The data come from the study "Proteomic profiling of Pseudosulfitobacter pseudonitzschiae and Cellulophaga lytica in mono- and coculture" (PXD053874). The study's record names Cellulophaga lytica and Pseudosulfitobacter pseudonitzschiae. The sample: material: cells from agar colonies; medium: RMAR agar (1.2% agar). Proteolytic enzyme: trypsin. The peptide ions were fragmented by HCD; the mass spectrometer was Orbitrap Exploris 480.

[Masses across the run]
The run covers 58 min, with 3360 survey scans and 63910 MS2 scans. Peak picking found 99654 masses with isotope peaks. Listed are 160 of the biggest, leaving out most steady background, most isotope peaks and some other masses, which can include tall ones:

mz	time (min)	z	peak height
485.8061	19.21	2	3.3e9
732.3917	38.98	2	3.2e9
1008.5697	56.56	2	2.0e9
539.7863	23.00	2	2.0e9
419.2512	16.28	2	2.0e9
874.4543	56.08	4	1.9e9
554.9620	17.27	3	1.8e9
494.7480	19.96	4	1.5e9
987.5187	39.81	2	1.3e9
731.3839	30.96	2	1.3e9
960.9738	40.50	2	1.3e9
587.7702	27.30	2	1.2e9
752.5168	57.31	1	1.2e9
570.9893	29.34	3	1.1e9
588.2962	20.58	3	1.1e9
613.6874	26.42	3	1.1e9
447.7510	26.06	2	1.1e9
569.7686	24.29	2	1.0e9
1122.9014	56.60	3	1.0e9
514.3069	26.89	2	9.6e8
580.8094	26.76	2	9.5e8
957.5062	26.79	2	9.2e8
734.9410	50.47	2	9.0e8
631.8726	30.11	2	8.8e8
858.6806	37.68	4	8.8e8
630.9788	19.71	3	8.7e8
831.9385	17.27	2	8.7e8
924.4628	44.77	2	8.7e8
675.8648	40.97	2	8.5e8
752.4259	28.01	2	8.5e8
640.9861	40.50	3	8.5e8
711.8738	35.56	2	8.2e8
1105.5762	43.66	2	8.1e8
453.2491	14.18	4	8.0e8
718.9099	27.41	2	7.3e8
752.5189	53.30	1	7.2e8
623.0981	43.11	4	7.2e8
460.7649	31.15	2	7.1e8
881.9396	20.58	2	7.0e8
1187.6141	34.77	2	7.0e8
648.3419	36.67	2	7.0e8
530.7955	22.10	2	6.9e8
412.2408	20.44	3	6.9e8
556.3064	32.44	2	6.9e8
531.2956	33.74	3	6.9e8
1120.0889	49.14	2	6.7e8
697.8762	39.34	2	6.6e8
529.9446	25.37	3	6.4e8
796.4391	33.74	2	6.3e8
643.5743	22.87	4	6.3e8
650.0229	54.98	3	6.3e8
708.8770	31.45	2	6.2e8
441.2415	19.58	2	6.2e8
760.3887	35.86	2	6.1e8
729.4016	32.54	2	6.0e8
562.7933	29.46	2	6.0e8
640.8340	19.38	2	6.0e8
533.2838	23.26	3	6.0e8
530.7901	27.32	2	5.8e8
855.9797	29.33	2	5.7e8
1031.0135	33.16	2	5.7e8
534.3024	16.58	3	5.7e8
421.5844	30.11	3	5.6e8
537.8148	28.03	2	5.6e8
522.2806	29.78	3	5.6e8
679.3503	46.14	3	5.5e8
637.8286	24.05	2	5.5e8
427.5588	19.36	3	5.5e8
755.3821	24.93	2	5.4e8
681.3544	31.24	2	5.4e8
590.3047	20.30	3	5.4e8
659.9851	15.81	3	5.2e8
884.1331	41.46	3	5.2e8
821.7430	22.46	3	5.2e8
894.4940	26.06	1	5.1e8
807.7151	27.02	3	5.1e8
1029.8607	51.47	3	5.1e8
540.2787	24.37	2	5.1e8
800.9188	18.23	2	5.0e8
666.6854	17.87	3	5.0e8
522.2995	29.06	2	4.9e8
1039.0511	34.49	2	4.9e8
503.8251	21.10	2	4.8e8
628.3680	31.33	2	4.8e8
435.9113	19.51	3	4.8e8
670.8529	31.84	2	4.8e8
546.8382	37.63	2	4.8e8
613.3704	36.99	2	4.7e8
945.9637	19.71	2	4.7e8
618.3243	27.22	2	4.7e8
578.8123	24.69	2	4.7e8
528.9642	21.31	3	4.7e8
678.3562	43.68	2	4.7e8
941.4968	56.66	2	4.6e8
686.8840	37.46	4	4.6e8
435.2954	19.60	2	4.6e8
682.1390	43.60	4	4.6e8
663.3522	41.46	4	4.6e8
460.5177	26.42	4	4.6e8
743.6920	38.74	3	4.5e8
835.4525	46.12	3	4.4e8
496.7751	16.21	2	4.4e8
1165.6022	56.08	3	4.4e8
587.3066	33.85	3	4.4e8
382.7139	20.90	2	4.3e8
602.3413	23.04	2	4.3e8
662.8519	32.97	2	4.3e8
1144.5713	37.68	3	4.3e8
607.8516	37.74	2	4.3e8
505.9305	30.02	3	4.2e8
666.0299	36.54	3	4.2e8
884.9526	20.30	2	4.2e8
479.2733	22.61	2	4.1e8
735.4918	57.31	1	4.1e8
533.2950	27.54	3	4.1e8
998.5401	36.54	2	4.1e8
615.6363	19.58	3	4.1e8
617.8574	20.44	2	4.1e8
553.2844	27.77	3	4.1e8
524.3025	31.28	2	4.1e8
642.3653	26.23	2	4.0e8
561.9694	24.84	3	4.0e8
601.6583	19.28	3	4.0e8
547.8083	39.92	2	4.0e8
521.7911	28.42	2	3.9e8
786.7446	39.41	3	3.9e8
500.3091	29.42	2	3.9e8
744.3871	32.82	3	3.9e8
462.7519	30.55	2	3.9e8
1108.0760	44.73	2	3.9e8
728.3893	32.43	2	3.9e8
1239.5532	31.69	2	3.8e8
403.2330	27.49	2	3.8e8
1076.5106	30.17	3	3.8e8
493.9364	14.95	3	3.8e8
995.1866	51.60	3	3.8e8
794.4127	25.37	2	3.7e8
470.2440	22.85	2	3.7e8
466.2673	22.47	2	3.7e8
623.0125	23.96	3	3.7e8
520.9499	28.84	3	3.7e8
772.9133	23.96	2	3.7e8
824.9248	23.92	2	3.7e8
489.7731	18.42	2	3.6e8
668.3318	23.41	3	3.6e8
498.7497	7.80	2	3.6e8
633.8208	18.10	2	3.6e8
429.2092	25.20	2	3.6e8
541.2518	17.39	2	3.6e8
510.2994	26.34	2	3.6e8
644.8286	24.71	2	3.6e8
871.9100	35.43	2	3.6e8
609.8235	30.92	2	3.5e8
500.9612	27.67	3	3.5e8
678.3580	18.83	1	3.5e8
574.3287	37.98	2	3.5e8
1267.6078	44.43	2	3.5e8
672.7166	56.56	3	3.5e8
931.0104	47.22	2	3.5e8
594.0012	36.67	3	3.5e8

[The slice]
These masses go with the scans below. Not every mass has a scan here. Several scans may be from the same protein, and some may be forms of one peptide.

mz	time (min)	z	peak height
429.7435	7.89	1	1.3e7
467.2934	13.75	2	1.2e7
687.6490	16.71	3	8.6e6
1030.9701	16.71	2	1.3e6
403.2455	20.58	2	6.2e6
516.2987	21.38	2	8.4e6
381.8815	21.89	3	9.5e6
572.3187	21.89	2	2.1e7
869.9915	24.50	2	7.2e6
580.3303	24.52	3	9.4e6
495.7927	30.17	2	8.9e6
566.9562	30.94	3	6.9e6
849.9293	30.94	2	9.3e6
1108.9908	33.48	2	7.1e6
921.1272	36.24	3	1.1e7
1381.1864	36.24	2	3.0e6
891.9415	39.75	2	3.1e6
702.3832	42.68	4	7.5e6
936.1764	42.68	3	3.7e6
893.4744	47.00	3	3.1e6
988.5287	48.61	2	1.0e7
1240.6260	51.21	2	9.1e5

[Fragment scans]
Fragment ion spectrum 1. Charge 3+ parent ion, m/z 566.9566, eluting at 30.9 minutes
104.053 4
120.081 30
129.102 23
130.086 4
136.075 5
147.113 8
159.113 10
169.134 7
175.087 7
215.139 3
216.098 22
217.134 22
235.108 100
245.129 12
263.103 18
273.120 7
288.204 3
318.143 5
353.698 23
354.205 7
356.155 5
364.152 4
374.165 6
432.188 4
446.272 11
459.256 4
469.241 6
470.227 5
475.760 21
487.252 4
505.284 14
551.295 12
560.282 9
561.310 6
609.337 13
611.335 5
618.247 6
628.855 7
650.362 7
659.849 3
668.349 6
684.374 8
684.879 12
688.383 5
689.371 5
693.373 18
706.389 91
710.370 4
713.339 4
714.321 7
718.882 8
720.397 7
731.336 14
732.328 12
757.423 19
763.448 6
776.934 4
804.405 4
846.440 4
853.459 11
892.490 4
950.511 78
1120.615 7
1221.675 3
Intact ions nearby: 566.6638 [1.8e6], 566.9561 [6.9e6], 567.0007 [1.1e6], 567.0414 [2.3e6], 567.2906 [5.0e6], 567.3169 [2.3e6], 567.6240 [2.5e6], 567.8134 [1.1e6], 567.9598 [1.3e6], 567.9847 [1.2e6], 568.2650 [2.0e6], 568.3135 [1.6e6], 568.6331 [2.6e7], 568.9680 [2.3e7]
Identified fragments: 235.108: a2 | 706.389: y6 | 950.511: y8 | 120.081: F immonium | 129.102: y1-H2O | 353.698: y6++ | 217.134: internal-PF-CO | 216.098: internal-TN | 475.760: y8++ | 263.103: b2 | 731.336: b7-H2O | 609.337: y5 | 245.129: internal-PF | 732.328: b7-NH3 | 446.272: y4 | 853.459: y7 | 560.282: internal-PYGNK | 147.113: y1 | 718.882: y13++ | 1120.615: y10 | 273.120: internal-NTG | 374.165: internal-TNTG | 618.247: b6-H2O | 318.143: internal-PYG | 611.335: y11++ | 136.075: Y immonium | 432.188: internal-PYGN | 130.086: y1-NH3 | 364.152: b3 | 710.370: y13-NH3++ | 659.849: y12-NH3++ | 1221.675: y11
Best hit: DFTNTGLPFPYGNKK (prob. 99%)
From: Beta-lactamase (Celly_2795, F0RB35)
Probable second peptide in the scan: ELELVGVGYR/2 at m/z 567.81, with 551.295: y5 | 650.362: y6 | 763.448: y7 | 892.490: y8

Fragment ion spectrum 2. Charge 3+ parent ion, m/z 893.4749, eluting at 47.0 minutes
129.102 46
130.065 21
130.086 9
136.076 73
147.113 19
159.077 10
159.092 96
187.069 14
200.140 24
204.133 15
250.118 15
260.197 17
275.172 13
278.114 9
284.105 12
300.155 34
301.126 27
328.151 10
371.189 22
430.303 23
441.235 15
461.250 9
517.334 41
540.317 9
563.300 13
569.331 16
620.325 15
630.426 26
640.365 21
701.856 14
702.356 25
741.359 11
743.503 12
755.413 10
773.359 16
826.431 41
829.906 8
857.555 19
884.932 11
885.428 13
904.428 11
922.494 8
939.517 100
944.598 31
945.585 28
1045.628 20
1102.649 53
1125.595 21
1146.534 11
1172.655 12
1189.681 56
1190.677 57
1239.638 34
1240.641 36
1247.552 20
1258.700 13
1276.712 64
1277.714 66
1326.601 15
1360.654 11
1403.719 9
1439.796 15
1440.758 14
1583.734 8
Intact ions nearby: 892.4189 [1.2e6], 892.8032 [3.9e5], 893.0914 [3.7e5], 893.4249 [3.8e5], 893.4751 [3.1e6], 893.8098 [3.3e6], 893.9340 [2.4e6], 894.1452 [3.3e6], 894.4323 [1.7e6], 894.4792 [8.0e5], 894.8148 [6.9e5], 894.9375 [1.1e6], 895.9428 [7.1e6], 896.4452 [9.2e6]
Identified fragments: 939.517: b9 | 159.092: W immonium | 136.076: Y immonium | 1277.714: y13 iso1 | 1276.712: y13 | 1190.677: y12 iso1 | 1189.681: y12 | 1102.649: y11 | 129.102: y1-H2O | 826.431: b8 | 517.334: y5 | 1240.641: b11 iso1 | 300.155: b3 | 1239.638: b11 | 200.140: internal-AK | 430.303: y4 | 371.189: b4 | 1125.595: b10 | 1045.628: y10 | 147.113: y1 | 260.197: y2 | 620.325: b11++ | 250.118: internal-NY-CO | 441.235: internal-PTEI | 701.856: b12++ | 187.069: b2 | 563.300: b10++ | 1258.700: y13-H2O | 1172.655: y12-NH3 | 743.503: y7 | 741.359: internal-PTEIWN | 328.151: internal-PTE | 159.077: a2 | 278.114: internal-NY | 130.086: y1-NH3 | 922.494: b9-NH3
Best hit: DAIAKPTEIWNYSSGTSNLLSGLLK (prob. 99%)
From: Beta-lactamase (Celly_2795, F0RB35)

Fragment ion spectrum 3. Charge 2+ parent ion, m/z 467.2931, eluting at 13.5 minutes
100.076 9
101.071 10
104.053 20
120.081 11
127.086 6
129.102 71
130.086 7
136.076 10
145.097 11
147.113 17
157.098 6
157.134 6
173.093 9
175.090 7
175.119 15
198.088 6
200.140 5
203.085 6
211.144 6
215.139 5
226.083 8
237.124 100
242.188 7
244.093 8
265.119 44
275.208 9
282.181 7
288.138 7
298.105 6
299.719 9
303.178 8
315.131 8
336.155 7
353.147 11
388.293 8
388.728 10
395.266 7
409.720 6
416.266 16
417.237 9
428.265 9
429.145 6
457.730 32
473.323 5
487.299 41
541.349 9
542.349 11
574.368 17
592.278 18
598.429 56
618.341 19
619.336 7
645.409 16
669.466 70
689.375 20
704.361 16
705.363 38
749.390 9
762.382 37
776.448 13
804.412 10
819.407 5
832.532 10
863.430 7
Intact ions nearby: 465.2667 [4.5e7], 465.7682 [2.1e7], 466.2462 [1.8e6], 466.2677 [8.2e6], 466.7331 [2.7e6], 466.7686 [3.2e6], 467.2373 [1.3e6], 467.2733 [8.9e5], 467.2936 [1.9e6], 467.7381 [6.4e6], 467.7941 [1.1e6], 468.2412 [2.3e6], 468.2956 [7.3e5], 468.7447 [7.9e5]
Identified fragments: 237.124: a2 | 129.102: y1-H2O | 669.466: y6 | 598.429: y5 | 265.119: b2 | 147.113: y1 | 136.076: Y immonium | 832.532: y7 | 275.208: y2 | 299.719: y5++ | 388.293: y3 | 130.086: y1-NH3 | 282.181: internal-API | 395.266: internal-APII | 336.155: b3
Best hit: TYAPIIKK (prob. 99%)
From: Phosphoribosylformylglycinamidine cyclo-ligase (Celly_0394, F0RIA3)
Probable second peptide in the scan: QDAMALQR/2 at m/z 466.73, with 175.119: y1 | 244.093: b2 | 303.178: y2 | 315.131: b3 | 416.266: y3 | 487.299: y4 | 618.341: y5 | 689.375: y6

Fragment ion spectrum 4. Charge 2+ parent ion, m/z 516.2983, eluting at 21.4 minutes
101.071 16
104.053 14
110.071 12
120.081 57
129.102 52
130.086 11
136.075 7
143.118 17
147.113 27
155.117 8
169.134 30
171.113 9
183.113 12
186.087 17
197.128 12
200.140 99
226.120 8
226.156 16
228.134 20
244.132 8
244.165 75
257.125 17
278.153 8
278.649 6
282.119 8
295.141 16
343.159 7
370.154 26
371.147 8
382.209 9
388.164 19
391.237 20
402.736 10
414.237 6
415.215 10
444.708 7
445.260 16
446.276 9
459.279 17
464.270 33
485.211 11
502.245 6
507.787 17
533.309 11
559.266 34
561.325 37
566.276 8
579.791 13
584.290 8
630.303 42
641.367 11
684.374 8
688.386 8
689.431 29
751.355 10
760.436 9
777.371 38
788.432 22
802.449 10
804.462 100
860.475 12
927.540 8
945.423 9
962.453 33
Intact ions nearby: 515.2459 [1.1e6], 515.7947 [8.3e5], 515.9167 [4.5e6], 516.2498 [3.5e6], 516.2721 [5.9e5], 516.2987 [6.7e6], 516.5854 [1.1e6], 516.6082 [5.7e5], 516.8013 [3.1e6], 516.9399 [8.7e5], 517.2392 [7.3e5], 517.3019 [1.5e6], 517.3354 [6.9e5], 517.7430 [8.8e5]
Identified fragments: 804.462: y7 | 200.140: a2 | 244.165: y2 | 120.081: F immonium | 129.102: y1-H2O | 689.431: y6 | 147.113: y1 | 788.432: b7 | 228.134: b2 | 391.237: y3 | 143.118: internal-GL-CO | 507.787: precursor-NH3++ | 459.279: y8++ | 226.156: y2-H2O | 130.086: y1-NH3 | 641.367: b6 | 402.736: y7++ | 446.276: internal-KGLF | 171.113: internal-GL | 760.436: a7 | 244.132: internal-DK | 343.159: b3 | 414.237: internal-IDKG
Best hit: NIDKGLFPK (prob. 99%)
From: Phosphoribosylformylglycinamidine cyclo-ligase (Celly_0394, F0RIA3)

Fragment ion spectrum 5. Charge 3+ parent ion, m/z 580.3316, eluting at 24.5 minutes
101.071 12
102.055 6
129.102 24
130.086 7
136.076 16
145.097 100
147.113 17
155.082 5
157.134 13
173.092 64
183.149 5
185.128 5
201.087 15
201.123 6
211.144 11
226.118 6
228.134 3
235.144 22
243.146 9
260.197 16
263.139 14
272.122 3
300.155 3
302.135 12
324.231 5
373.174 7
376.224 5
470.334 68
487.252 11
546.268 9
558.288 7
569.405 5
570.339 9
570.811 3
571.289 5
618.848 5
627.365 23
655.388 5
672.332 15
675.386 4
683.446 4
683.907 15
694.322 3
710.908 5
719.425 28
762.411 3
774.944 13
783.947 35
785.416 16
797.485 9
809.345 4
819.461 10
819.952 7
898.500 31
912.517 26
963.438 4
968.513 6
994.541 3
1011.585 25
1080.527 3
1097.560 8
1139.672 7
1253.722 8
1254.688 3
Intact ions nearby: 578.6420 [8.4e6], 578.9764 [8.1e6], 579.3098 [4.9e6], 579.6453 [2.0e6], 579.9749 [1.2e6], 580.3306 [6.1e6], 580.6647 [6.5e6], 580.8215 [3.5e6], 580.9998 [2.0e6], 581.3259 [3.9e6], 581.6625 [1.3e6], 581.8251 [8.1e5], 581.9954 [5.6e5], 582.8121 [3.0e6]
Identified fragments: 145.097: a2 | 470.334: y4 | 173.092: b2 | 783.947: y14++ | 719.425: y13++ | 912.517: y8 | 1011.585: y9 | 129.102: y1-H2O | 627.365: y11++ | 147.113: y1 | 260.197: y2 | 201.087: internal-AE | 683.907: y12++ | 157.134: internal-AI-CO | 774.944: y14-H2O++ | 302.135: b3 | 211.144: internal-PL | 819.461: y15++ | 243.146: internal-NK | 570.339: y10++ | 797.485: y7 | 1253.722: y11 | 1139.672: y10 | 130.086: y1-NH3 | 373.174: b4 | 102.055: E immonium | 569.405: y5 | 185.128: internal-AI | 618.848: y11-NH3++ | 710.908: y13-NH3++ | 183.149: internal-PL-CO | 324.231: internal-PLI | 155.082: b2-H2O | 683.446: y6 | 272.122: internal-AEA | 228.134: internal-IN
Best hit: TAEAINKVDNNVPLIK (prob. 99%)
From: Beta-lactamase (Celly_2795, F0RB35)

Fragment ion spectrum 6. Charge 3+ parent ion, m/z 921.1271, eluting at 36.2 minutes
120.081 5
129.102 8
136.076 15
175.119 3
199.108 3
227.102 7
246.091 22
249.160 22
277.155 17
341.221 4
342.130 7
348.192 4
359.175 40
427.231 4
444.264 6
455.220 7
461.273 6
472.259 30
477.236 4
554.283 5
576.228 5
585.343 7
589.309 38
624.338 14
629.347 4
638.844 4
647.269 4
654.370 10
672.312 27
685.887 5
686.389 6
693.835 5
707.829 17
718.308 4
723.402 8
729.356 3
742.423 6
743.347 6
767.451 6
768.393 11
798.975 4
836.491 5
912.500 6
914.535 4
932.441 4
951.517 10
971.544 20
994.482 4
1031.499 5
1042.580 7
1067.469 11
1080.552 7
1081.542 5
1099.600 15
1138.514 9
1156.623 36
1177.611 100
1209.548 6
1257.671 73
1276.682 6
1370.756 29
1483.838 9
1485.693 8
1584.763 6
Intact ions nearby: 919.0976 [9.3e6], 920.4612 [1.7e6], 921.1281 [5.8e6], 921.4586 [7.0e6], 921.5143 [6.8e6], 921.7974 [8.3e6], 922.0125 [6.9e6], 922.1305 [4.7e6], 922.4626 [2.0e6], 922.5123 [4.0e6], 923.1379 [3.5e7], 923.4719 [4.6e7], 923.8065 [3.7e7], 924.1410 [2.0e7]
Identified fragments: 1177.611: y11 | 589.309: y11++ | 672.312: b11++ | 249.160: a2 | 707.829: b12++ | 277.155: b2 | 136.076: Y immonium | 624.338: y6 | 768.393: b6 | 951.517: y9 | 129.102: y1-H2O | 723.402: y7 | 1485.693: b13 | 1080.552: y10 | 227.102: internal-PE | 342.130: internal-PED | 743.347: b13++ | 1276.682: y12 | 461.273: y5 | 1584.763: b14 | 554.283: internal-PEDLV | 836.491: y8 | 120.081: F immonium | 576.228: internal-PESFD | 638.844: y12++ | 647.269: internal-PESFDA | 348.192: b3 | 477.236: b4 | 994.482: b8 | 199.108: internal-PE-CO
Best hit: YLAEKYPESFDAAVPEDLVYSGAVK (prob. 99%)
From: Phosphoribosylformylglycinamidine cyclo-ligase (Celly_0394, F0RIA3)

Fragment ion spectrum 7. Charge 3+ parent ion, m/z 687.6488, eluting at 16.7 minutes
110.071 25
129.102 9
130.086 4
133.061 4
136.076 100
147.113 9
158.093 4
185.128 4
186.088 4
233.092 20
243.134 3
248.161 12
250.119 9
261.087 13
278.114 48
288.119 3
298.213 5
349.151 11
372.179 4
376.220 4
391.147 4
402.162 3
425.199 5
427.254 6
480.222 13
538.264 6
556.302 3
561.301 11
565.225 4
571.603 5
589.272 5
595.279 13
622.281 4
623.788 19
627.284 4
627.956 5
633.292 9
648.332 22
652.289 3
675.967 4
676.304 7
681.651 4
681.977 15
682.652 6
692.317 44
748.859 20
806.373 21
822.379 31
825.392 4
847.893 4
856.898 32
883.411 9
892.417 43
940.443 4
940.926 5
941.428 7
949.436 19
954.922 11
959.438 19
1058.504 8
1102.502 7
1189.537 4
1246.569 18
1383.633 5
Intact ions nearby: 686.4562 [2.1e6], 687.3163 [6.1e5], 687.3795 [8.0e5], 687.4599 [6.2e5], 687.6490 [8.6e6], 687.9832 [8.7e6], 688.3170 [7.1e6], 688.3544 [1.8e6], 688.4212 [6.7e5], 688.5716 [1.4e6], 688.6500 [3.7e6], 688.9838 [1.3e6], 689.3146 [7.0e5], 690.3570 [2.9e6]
Identified fragments: 136.076: Y immonium | 278.114: b2 | 692.317: y13++ | 892.417: y17++ | 856.898: y16++ | 822.379: y8 | 110.071: H immonium | 648.332: y7 | 806.373: y15++ | 748.859: y14++ | 949.436: y18++ | 959.438: y9 | 623.788: y12++ | 1246.569: y12 | 681.977: precursor-NH3+++ | 595.279: y11++ | 480.222: y9++ | 261.087: b2-NH3 | 248.161: y2 | 349.151: b3 | 561.301: y6 | 147.113: y1 | 883.411: y17-H2O++ | 129.102: y1-H2O | 633.292: y18+++ | 250.119: a2 | 1058.504: y10 | 941.428: y9-H2O | 1102.502: b10 | 940.926: y18-NH3++ | 1383.633: y13 | 425.199: internal-HGMV | 571.603: y16+++ | 376.220: y3 | 565.225: b5 | 1189.537: y11 | 847.893: y16-H2O++ | 186.088: internal-NA | 130.086: y1-NH3 | 681.651: precursor-H2O+++ | 158.093: internal-NA-CO | 288.119: internal-ATD | 402.162: internal-NATD
Best hit: YNATDIHGMVHC[+71.0371]SGGAQTK (prob. 90%)
From: Phosphoribosylformylglycinamidine cyclo-ligase (Celly_0394, F0RIA3)

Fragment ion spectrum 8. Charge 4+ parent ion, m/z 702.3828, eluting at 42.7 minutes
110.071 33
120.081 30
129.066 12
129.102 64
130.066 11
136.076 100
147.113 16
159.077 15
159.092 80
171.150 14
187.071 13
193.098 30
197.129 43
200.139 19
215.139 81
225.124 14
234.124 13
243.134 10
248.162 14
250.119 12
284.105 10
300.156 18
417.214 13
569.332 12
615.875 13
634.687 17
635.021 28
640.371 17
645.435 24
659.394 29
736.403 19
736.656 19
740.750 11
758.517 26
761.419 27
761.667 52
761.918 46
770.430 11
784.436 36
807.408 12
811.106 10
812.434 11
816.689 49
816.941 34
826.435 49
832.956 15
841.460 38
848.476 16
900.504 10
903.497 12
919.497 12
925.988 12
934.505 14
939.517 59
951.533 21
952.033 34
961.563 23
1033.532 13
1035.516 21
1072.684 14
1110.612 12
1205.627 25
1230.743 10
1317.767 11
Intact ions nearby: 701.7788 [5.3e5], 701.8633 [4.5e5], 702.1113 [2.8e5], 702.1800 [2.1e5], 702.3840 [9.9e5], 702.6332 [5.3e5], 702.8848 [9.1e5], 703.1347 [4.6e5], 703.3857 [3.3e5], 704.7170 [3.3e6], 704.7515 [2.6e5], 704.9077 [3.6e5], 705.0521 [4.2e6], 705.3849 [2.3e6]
Relative to scan 2, this peptide measures about 128.10 Da heavier. The peaks in common include that scan's b2, b3, b8, b9 and y1. Shifted by that mass: that scan's y5 to 645.435 (y6 here), y11 to 1230.743 (y12 here), y12 to 1317.767 (y13 here).
Identified fragments: 136.076: Y immonium | 159.092: W immonium | 129.102: y1-H2O | 939.517: b9 | 826.435: b8 | 841.460: y16++ | 784.436: y15++ | 659.394: y13++ | 758.517: y7 | 645.435: y6 | 300.156: b3 | 147.113: y1 | 832.956: y16-NH3++ | 159.077: a2 | 934.505: y17++ | 1072.684: y10 | 187.071: b2 | 615.875: y12++ | 925.988: y17-NH3++ | 1317.767: y13 | 1230.743: y12
Best hit: DAIAKPTEIWNYSSGTSNLLSGLLKK (prob. 90%)
From: Beta-lactamase (Celly_2795, F0RB35)

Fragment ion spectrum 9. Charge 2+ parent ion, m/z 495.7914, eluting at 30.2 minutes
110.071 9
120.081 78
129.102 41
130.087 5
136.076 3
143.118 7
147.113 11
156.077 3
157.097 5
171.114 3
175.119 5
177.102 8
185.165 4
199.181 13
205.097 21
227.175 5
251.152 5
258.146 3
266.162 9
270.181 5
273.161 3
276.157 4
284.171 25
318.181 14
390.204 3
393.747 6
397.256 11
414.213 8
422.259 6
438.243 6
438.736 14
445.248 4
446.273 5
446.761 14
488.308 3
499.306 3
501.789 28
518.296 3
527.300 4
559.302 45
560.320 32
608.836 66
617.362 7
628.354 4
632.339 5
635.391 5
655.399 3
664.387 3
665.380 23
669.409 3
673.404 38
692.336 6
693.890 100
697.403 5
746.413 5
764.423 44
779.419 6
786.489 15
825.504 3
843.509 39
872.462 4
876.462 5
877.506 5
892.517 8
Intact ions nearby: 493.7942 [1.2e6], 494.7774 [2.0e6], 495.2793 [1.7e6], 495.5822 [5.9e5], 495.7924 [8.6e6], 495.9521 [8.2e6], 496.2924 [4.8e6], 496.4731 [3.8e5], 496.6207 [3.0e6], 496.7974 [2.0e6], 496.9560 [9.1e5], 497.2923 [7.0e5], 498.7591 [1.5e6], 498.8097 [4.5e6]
Identified fragments: 120.081: F immonium | 129.102: y1-H2O | 843.509: y7 | 673.404: y5 | 560.320: y4 | 284.171: y2 | 205.097: b2 | 786.489: y6 | 318.181: b3 | 147.113: y1 | 397.256: y3 | 110.071: H immonium | 266.162: y2-H2O | 177.102: a2 | 414.213: internal-YLH | 393.747: y6++ | 422.259: y7++ | 130.087: y1-NH3 | 527.300: internal-LYLH | 136.076: Y immonium
Best hit: FGLLYLHK (prob. 99%)
From: Beta-lactamase (Celly_2795, F0RB35)

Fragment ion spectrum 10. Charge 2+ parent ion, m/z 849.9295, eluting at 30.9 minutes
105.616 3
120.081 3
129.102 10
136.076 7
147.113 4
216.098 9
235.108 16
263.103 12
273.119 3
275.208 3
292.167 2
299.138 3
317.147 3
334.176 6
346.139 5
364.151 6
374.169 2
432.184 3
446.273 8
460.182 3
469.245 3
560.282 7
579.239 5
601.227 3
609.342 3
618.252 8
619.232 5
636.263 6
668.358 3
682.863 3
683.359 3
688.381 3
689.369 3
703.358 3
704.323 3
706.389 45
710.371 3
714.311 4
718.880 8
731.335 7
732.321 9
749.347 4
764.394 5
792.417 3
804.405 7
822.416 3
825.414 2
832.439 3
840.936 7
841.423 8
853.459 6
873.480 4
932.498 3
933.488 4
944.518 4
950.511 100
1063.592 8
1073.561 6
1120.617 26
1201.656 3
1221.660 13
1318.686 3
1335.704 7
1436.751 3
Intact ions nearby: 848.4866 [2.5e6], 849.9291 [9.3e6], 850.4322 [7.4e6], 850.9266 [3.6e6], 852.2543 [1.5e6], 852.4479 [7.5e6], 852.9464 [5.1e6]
Same neutral mass as scan 1, in a different charge state and at about the same time. Recurring here: scan 1's y4, y5, y6, y7, y8, y10, y11 and y13++.
Identified fragments: 950.511: y8 | 706.389: y6 | 1120.617: y10 | 235.108: a2 | 1221.660: y11 | 263.103: b2 | 129.102: y1-H2O | 216.098: internal-TN | 732.321: b7-NH3 | 618.252: b6-H2O | 1063.592: y9 | 718.880: y13++ | 446.273: y4 | 841.423: precursor-NH3++ | 560.282: internal-PYGNK | 1335.704: y12 | 731.335: b7-H2O | 136.076: Y immonium | 853.459: y7 | 364.151: b3 | 636.263: b6 | 579.239: b5 | 619.232: b6-NH3 | 346.139: b3-H2O | 749.347: b7 | 933.488: y8-NH3 | 147.113: y1 | 689.369: y6-NH3 | 460.182: b4-H2O | 1436.751: y13 | 120.081: F immonium | 792.417: y14++ | 609.342: y5 | 317.147: internal-TNT | 668.358: y12++ | 1318.686: y12-NH3 | 299.138: internal-TNT-H2O | 275.208: y2 | 710.371: y13-NH3++ | 273.119: internal-NTG | 374.169: internal-TNTG
Best hit: DFTNTGLPFPYGNKK (prob. 99%)
From: Beta-lactamase (Celly_2795, F0RB35)

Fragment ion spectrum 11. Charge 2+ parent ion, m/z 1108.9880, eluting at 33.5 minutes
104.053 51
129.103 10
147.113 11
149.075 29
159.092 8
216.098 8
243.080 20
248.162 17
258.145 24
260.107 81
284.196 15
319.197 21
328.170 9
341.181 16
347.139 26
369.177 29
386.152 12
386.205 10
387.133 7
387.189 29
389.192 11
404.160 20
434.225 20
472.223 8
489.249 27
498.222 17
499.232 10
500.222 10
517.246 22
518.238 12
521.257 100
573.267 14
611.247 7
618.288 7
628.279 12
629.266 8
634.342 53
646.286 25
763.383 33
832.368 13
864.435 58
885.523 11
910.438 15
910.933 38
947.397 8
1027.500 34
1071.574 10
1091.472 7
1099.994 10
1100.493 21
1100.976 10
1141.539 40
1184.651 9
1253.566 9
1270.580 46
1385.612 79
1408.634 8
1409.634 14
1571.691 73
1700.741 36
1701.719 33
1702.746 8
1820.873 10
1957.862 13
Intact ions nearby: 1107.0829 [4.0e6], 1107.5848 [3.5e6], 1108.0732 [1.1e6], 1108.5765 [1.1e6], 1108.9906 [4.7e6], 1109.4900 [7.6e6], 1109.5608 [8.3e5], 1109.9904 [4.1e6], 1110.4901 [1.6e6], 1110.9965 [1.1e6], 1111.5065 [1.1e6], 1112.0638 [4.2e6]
Identified fragments: 521.257: y5 | 260.107: b2 | 1385.612: y12 | 1571.691: y13 | 864.435: y8 | 634.342: y6 | 104.053: M immonium | 1270.580: y11 | 1141.539: y10 | 1700.741: y14 | 1027.500: y9 | 763.383: y7 | 387.189: internal-SGLE | 489.249: a5 | 347.139: b3 | 646.286: b6 | 258.145: internal-SGL | 517.246: b5 | 319.197: y3 | 1100.493: precursor-H2O++ iso1 | 243.080: b2-NH3 | 434.225: y4 | 404.160: b4 | 248.162: y2 | 1957.862: y17 | 832.368: b7 | 386.152: b4-H2O | 628.279: b6-H2O | 147.113: y1 | 499.232: b5-H2O | 129.103: y1-H2O | 1099.994: precursor-H2O++ | 386.205: internal-QSGL | 500.222: b5-NH3 | 1253.566: y11-NH3 | 947.397: b8 | 216.098: internal-QS | 159.092: W immonium | 629.266: b6-NH3 | 387.133: b4-NH3
Best hit: MQSGLEWDENYTEISDATK (prob. 99%)
From: Beta-lactamase (Celly_2795, F0RB35)

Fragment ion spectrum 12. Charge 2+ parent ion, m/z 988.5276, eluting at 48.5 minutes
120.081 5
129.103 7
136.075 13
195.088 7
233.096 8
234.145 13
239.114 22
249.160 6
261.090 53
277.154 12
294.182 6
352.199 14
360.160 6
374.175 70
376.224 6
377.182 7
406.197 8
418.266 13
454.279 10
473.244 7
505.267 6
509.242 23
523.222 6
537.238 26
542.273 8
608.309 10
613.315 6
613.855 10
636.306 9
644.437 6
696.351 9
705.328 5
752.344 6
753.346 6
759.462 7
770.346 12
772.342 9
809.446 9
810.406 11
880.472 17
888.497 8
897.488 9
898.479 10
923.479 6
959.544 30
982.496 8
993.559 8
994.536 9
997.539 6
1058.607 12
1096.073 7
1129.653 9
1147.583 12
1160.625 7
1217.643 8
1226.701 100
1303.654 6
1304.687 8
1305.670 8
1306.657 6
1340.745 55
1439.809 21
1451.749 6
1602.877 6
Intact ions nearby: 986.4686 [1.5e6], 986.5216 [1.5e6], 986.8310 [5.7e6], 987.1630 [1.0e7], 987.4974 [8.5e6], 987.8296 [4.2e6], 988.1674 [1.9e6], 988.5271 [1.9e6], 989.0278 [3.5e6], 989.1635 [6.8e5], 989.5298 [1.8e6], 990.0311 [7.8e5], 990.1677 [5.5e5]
Identified fragments: 1226.701: y12 | 374.175: b3 | 1340.745: y13 | 261.090: b2 | 959.544: y9 | 537.238: b4 | 509.242: a4 | 1439.809: y14 | 136.075: Y immonium | 418.266: y4 | 234.145: y2 | 1058.607: y10 | 277.154: internal-LY | 608.309: a5 | 613.855: y12++ | 636.306: b5 | 1129.653: y11 | 406.197: internal-ELY | 233.096: a2 | 888.497: y8 | 129.103: y1-H2O | 377.182: internal-YVN | 759.462: y7 | 1602.877: y15 | 249.160: internal-LY-CO | 376.224: internal-LYV | 505.267: internal-ELYV | 644.437: y6
Best hit: MELYVNPAVAEDLIAISK (prob. 99%)
From: Phosphoribosylformylglycinamidine cyclo-ligase (Celly_0394, F0RIA3)

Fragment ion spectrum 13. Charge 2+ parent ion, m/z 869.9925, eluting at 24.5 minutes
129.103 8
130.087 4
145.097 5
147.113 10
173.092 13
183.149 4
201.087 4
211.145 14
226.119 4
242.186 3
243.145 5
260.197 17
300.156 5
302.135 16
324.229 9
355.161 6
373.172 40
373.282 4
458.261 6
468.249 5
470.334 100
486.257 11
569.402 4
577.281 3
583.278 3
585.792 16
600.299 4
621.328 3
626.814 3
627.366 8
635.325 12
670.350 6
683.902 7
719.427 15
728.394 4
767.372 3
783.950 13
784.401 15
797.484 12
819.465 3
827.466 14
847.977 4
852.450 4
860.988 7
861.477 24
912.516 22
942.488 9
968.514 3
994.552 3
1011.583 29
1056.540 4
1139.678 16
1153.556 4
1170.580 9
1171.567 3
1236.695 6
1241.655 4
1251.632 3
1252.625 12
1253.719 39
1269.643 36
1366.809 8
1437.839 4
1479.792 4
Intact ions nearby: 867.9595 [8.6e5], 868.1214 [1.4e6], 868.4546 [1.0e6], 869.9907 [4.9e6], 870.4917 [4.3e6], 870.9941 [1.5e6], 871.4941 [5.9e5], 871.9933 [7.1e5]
The same neutral mass as scan 5, in a different charge state and at about the same time. The peaks in common include that scan's y9, y10, y11, y11++, y12++, y13++, y14++ and y15++.
Identified fragments: 470.334: y4 | 373.172: b4 | 1253.719: y11 | 1269.643: b12 | 1011.583: y9 | 861.477: precursor-NH3++ | 912.516: y8 | 260.197: y2 | 585.792: b11++ | 1139.678: y10 | 302.135: b3 | 719.427: y13++ | 211.145: internal-PL | 827.466: b8 | 173.092: b2 | 783.950: y14++ | 1252.625: b12-NH3 | 797.484: y7 | 635.325: b12++ | 486.257: b5 | 147.113: y1 | 1170.580: b11 | 942.488: b9 | 324.229: internal-PLI | 129.103: y1-H2O | 627.366: y11++ | 1366.809: y12 | 683.902: y12++ | 860.988: precursor-H2O++ | 458.261: a5 | 1236.695: y11-NH3 | 355.161: b4-H2O | 468.249: b5-H2O | 145.097: a2 | 243.145: internal-NK | 1153.556: b11-NH3 | 569.402: y5 | 1479.792: b14 | 1437.839: y13 | 373.282: y3 | 183.149: internal-PL-CO | 600.299: b6 | 728.394: b7 | 201.087: internal-AE | 1056.540: b10 | 1241.655: a12 | 130.087: y1-NH3 | 242.186: y2-H2O | 1251.632: b12-H2O | 819.465: y15++ | 583.278: b6-NH3 | 994.552: y9-NH3 | 577.281: b11-NH3++ | 626.814: b12-NH3++
Best hit: TAEAINKVDNNVPLIK (prob. 99%)
From: Beta-lactamase (Celly_2795, F0RB35)

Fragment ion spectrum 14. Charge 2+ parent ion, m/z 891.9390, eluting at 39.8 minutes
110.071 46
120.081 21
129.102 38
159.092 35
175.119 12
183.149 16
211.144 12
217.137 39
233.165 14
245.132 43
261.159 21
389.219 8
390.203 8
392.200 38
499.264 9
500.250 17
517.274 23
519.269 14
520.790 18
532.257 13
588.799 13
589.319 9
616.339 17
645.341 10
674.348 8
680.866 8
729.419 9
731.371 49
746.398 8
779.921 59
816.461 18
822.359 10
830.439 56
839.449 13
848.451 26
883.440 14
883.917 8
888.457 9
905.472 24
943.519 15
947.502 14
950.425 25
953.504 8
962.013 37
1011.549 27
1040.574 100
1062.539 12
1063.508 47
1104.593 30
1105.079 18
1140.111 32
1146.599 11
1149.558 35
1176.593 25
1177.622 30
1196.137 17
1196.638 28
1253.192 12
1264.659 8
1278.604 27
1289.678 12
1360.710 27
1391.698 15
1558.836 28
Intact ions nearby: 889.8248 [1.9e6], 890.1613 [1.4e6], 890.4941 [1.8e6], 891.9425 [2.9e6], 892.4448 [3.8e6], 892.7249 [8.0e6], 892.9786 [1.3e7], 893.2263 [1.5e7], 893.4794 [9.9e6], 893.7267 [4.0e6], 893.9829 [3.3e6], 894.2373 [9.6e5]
Identified fragments: 245.132: b2 | 217.137: a2 | 392.200: b3 | 129.102: y1-H2O | 1149.558: y10 | 1278.604: y11 | 517.274: y4 | 120.081: F immonium | 261.159: y2 | 816.461: y7 | 500.250: y4-NH3 | 616.339: y5 | 1391.698: y12 | 883.440: precursor-NH3++ | 947.502: y8 | 1062.539: y9 | 729.419: y6 | 499.264: y4-H2O | 389.219: y3 | 390.203: internal-FLE
Best hit: MLFLESDMSLVQQNK (prob. 90%)
From: Beta-lactamase (Celly_2795, F0RB35)

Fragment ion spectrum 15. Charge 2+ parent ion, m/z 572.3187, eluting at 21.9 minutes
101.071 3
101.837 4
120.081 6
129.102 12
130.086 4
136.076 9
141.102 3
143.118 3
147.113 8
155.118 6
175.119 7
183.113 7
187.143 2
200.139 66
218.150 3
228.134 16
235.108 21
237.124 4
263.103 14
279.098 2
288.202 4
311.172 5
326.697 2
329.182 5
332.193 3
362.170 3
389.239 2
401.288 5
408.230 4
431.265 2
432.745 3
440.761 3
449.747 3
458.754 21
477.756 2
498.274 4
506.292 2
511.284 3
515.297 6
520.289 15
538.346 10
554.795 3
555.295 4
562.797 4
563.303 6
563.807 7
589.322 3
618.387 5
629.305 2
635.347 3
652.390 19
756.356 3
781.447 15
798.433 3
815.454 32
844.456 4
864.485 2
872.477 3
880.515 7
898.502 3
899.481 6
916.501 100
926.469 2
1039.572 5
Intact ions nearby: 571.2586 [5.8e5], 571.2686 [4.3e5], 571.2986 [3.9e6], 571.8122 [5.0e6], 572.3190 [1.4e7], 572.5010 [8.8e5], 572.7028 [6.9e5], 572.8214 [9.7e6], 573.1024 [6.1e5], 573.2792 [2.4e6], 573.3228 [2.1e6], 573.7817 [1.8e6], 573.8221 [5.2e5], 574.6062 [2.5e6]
Identified fragments: 916.501: y7 | 200.139: a2 | 815.454: y6 | 458.754: y7++ | 652.390: y5 | 228.134: b2 | 538.346: y4 | 136.076: Y immonium | 563.807: precursor-NH3++ | 175.119: y1 | 899.481: y7-NH3 | 515.297: y8++ | 329.182: b3 | 311.172: b3-H2O | 401.288: y3 | 288.202: y2 | 408.230: y6++ | 449.747: y7-H2O++ | 798.433: y6-NH3 | 506.292: y8-H2O++ | 326.697: y5++
Best hit: NITYNHLLR (prob. 99%)
From: Beta-lactamase (Celly_2795, F0RB35)

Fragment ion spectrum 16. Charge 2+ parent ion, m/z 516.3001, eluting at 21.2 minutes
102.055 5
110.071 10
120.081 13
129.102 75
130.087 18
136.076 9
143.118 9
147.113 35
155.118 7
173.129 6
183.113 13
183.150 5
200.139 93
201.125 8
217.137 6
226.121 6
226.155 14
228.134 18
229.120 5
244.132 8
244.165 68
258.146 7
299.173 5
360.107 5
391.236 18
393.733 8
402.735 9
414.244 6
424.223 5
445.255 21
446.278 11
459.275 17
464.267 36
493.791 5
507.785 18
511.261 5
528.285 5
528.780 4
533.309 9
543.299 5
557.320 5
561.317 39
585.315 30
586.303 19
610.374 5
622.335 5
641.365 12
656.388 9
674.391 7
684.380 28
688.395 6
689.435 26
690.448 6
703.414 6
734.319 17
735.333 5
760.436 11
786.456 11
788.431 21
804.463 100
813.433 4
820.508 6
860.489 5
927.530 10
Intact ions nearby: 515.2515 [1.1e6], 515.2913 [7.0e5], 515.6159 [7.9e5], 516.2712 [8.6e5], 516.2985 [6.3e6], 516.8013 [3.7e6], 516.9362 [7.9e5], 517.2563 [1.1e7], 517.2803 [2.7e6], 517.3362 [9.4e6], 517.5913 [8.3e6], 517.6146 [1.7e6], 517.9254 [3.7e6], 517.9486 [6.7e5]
The same precursor as scan 4 and at about the same time. Shared peaks include that scan's b7, y1, y2, y3, y6, y7, y7++ and y8++.
Identified fragments: 804.463: y7 | 200.139: a2 | 129.102: y1-H2O | 244.165: y2 | 147.113: y1 | 689.435: y6 | 788.431: b7 | 228.134: b2 | 507.785: precursor-NH3++ | 130.087: y1-NH3 | 391.236: y3 | 459.275: y8++ | 226.155: y2-H2O | 120.081: F immonium | 641.365: b6 | 446.278: internal-KGLF | 786.456: y7-H2O | 760.436: a7 | 402.735: y7++ | 201.125: internal-ID-CO | 393.733: y7-H2O++ | 229.120: internal-ID
Best hit: NIDKGLFPK (prob. 99%)
From: Phosphoribosylformylglycinamidine cyclo-ligase (Celly_0394, F0RIA3)

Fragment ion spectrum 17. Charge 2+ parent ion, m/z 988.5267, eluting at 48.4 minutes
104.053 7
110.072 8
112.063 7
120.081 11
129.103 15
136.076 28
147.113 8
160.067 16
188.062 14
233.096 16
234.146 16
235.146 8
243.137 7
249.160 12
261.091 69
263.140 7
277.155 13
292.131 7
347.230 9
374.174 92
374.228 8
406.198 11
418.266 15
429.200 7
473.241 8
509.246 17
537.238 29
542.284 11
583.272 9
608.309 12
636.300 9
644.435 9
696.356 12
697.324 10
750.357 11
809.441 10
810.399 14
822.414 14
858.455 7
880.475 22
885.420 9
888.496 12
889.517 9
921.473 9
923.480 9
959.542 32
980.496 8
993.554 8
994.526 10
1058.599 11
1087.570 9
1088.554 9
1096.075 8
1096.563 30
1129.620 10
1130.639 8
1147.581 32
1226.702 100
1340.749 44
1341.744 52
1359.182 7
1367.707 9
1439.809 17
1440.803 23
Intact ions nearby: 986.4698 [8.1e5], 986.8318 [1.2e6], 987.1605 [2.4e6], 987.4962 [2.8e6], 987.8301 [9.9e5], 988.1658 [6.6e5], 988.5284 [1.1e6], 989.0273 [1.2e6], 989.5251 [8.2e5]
Same precursor as scan 12 and at about the same time. The peaks in common include scan 12's y2, y4, y6, y8, y9, y12, y13 and y14.
Identified fragments: 1226.702: y12 | 374.174: b3 | 261.091: b2 | 1341.744: y13 iso1 | 1340.749: y13 | 959.542: y9 | 537.238: b4 | 136.076: Y immonium | 1440.803: y14 iso1 | 1439.809: y14 | 509.246: a4 | 234.146: y2 | 233.096: a2 | 418.266: y4 | 129.103: y1-H2O | 277.155: internal-LY | 608.309: a5 | 249.160: internal-LY-CO | 888.496: y8 | 750.357: b6 | 406.198: internal-ELY | 636.300: b5 | 1088.554: b10 | 644.435: y6 | 347.230: y3 | 583.272: internal-PAVAED | 147.113: y1 | 235.146: internal-YV-CO | 104.053: M immonium | 263.140: internal-YV | 429.200: internal-AEDL
Best hit: MELYVNPAVAEDLIAISK (prob. 99%)
From: Phosphoribosylformylglycinamidine cyclo-ligase (Celly_0394, F0RIA3)

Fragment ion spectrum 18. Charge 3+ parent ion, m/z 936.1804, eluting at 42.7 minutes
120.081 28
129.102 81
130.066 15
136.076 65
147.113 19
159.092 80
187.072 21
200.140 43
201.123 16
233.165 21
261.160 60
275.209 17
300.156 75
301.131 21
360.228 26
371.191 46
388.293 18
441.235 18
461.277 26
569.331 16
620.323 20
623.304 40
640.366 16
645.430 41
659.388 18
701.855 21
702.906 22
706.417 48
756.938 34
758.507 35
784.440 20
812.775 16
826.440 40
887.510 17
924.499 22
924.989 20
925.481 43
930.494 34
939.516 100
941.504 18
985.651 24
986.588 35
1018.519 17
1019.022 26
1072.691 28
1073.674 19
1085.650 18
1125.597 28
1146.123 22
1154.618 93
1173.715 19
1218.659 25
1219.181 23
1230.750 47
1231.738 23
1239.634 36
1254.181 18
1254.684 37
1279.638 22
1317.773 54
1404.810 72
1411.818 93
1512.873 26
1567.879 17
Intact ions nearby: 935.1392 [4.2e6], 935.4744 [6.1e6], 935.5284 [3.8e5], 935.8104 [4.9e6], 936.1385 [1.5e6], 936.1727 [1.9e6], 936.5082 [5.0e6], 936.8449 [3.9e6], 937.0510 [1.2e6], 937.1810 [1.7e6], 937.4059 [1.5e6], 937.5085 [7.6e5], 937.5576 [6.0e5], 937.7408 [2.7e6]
The same neutral mass as scan 8, at another charge and at about the same time. The peaks in common include that scan's y1, y6, y7, y10, y12, y13, y13++ and y15++.
Identified fragments: 939.516: b9 | 1154.618: y21++ | 129.102: y1-H2O | 159.092: W immonium | 300.156: b3 | 1404.810: y14 | 136.076: Y immonium | 1317.773: y13 | 1230.750: y12 | 371.191: b4 | 200.140: internal-AK | 925.481: y17-H2O++ | 645.430: y6 | 826.440: b8 | 1254.684: y23++ iso1 | 1239.634: b11 | 758.507: y7 | 930.494: precursor-NH3+++ | 1125.597: b10 | 1072.691: y10 | 1218.659: y22++ | 985.651: y9 | 702.906: y14++ | 187.072: b2 | 701.855: b12++ | 301.131: internal-WN | 620.323: b11++ | 784.440: y15++ | 1173.715: y11 | 147.113: y1 | 441.235: internal-PTEI | 388.293: y3 | 1254.181: y23++ | 659.388: y13++ | 1567.879: y15 | 275.209: y2 | 201.123: internal-LS
Best hit: DAIAKPTEIWNYSSGTSNLLSGLLKK (prob. 90%)
From: Beta-lactamase (Celly_2795, F0RB35)
Probable second peptide in the scan: IFVTPTQVVENGTLLIK/2 at m/z 936.55, with 261.160: b2 | 360.228: b3 | 461.277: b4 | 986.588: y9 | 1411.818: y13 | 1512.873: y14

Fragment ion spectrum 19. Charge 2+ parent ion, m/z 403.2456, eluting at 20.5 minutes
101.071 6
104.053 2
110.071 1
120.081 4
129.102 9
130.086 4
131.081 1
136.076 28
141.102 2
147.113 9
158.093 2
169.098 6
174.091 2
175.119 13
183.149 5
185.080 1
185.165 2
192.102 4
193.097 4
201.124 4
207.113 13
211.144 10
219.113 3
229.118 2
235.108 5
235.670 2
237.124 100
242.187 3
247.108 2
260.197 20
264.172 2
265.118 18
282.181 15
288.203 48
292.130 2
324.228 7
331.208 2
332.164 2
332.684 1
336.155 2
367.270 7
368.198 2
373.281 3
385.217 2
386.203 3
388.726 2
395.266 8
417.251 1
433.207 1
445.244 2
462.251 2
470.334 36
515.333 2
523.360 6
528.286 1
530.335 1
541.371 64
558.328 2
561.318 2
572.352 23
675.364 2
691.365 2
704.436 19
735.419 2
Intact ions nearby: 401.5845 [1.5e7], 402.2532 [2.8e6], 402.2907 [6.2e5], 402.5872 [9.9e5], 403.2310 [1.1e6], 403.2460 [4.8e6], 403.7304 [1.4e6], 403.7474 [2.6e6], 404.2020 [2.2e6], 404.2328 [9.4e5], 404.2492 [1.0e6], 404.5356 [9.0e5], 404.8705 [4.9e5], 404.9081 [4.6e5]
Relative to scan 3, this peptide measures about 128.09 Da lighter. Shared peaks include that scan's b2, b3 and y1. Shifted by that mass, divided by the ion's charge: scan 3's y3 to 260.197 (y2 here), y5 to 470.334 (y4 here), y5++ to 235.670 (y4++ here), y6 to 541.371 (y5 here), y7 to 704.436 (y6 here).
Identified fragments: 237.124: a2 | 541.371: y5 | 470.334: y4 | 136.076: Y immonium | 260.197: y2 | 704.436: y6 | 265.118: b2 | 282.181: internal-API | 207.113: internal-YA-CO | 211.144: internal-PI | 147.113: y1 | 129.102: y1-H2O | 395.266: internal-APII | 324.228: internal-PII | 169.098: internal-AP | 183.149: internal-PI-CO | 235.108: internal-YA | 130.086: y1-NH3 | 373.281: y3 | 242.187: y2-H2O | 336.155: b3 | 235.670: y4++ | 445.244: internal-YAPI | 141.102: internal-AP-CO | 247.108: b2-H2O | 528.286: b5-H2O | 433.207: b4
Best hit: TYAPIIK (prob. 99%)
From: Phosphoribosylformylglycinamidine cyclo-ligase (Celly_0394, F0RIA3)

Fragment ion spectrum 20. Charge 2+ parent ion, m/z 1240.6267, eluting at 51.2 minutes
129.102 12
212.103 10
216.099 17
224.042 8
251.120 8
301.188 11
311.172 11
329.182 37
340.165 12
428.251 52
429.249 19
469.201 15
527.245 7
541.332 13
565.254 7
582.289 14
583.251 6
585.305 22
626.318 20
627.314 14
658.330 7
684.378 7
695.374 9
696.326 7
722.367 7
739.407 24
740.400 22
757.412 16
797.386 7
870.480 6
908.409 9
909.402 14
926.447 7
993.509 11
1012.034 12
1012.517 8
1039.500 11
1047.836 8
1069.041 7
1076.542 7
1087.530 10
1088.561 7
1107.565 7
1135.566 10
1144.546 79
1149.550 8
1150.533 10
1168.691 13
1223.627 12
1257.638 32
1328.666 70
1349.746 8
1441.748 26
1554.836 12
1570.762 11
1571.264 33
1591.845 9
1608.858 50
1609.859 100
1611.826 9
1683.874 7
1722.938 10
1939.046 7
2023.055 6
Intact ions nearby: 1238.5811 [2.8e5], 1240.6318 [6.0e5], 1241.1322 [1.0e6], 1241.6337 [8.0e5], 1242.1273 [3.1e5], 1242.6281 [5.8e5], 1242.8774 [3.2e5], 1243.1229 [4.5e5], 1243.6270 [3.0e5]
Identified fragments: 1144.546: y11 | 1328.666: y13 | 1257.638: y12 | 1441.748: y14 | 585.305: y5 | 469.201: internal-PNQE | 582.289: internal-PNQEL | 909.402: b8-NH3 | 1554.836: y15 | 1012.034: y19++ | 129.102: y1-H2O | 1223.627: b11 | 340.165: internal-PNQ | 1039.500: b9 | 1087.530: y10 | 1135.566: b10-NH3 | 908.409: b8-H2O | 695.374: internal-PNQELI | 797.386: b7 | 684.378: y6 | 1683.874: y16 | 1069.041: y20++ | 2023.055: y19
Best hit: ETINPNQELIAIGSANMVGSFFK (prob. 99%)
From: Sulfate transporter (Celly_2207, F0RFQ3)
Probable second peptide in the scan: NTLVISEIPYGTNTSSLIDSILK/2 at m/z 1239.67, with 216.099: b2 | 329.182: b3 | 428.251: b4 | 541.332: b5 | 757.412: b7 | 1608.858: y15

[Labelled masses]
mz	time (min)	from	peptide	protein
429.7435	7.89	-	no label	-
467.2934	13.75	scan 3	TYAPIIKK	Phosphoribosylformylglycinamidine cyclo-ligase (F0RIA3)
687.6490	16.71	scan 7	YNATDIHGMVHC[+71.0371]SGGAQTK	Phosphoribosylformylglycinamidine cyclo-ligase (F0RIA3)
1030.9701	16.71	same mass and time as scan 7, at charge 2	YNATDIHGMVHC[+71.0371]SGGAQTK	Phosphoribosylformylglycinamidine cyclo-ligase (F0RIA3)
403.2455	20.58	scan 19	TYAPIIK	Phosphoribosylformylglycinamidine cyclo-ligase (F0RIA3)
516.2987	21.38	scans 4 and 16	NIDKGLFPK	Phosphoribosylformylglycinamidine cyclo-ligase (F0RIA3)
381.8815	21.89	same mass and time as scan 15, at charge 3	NITYNHLLR	Beta-lactamase (F0RB35)
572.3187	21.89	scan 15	NITYNHLLR	Beta-lactamase (F0RB35)
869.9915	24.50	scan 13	TAEAINKVDNNVPLIK	Beta-lactamase (F0RB35)
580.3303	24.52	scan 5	TAEAINKVDNNVPLIK	Beta-lactamase (F0RB35)
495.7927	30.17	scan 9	FGLLYLHK	Beta-lactamase (F0RB35)
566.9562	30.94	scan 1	DFTNTGLPFPYGNKK	Beta-lactamase (F0RB35)
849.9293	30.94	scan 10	DFTNTGLPFPYGNKK	Beta-lactamase (F0RB35)
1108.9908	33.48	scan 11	MQSGLEWDENYTEISDATK	Beta-lactamase (F0RB35)
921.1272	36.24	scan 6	YLAEKYPESFDAAVPEDLVYSGAVK	Phosphoribosylformylglycinamidine cyclo-ligase (F0RIA3)
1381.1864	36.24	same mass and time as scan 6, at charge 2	YLAEKYPESFDAAVPEDLVYSGAVK	Phosphoribosylformylglycinamidine cyclo-ligase (F0RIA3)
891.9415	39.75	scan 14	MLFLESDMSLVQQNK	Beta-lactamase (F0RB35)
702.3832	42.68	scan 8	DAIAKPTEIWNYSSGTSNLLSGLLKK	Beta-lactamase (F0RB35)
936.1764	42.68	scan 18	DAIAKPTEIWNYSSGTSNLLSGLLKK	Beta-lactamase (F0RB35)
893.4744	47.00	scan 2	DAIAKPTEIWNYSSGTSNLLSGLLK	Beta-lactamase (F0RB35)
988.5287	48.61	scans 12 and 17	MELYVNPAVAEDLIAISK	Phosphoribosylformylglycinamidine cyclo-ligase (F0RIA3)
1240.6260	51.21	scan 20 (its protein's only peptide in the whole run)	ETINPNQELIAIGSANMVGSFFK	Sulfate transporter (F0RFQ3) (rests on one peptide)

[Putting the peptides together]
- Scans 1, 2, 5, 8, 9, 10, 11, 13, 14, 15 and 18: 8 peptides of Beta-lactamase (Celly_2795, F0RB35). These scans cover residues 66-81, 133-147, 244-312 and 363-370 of its 463 residues.
- Scans 3, 4, 6, 7, 12, 16, 17 and 19: 6 peptides of Phosphoribosylformylglycinamidine cyclo-ligase (Celly_0394, F0RIA3). These scans cover residues 27-35, 222-246, 268-275, 280-298 and 344-361 of its 392 residues.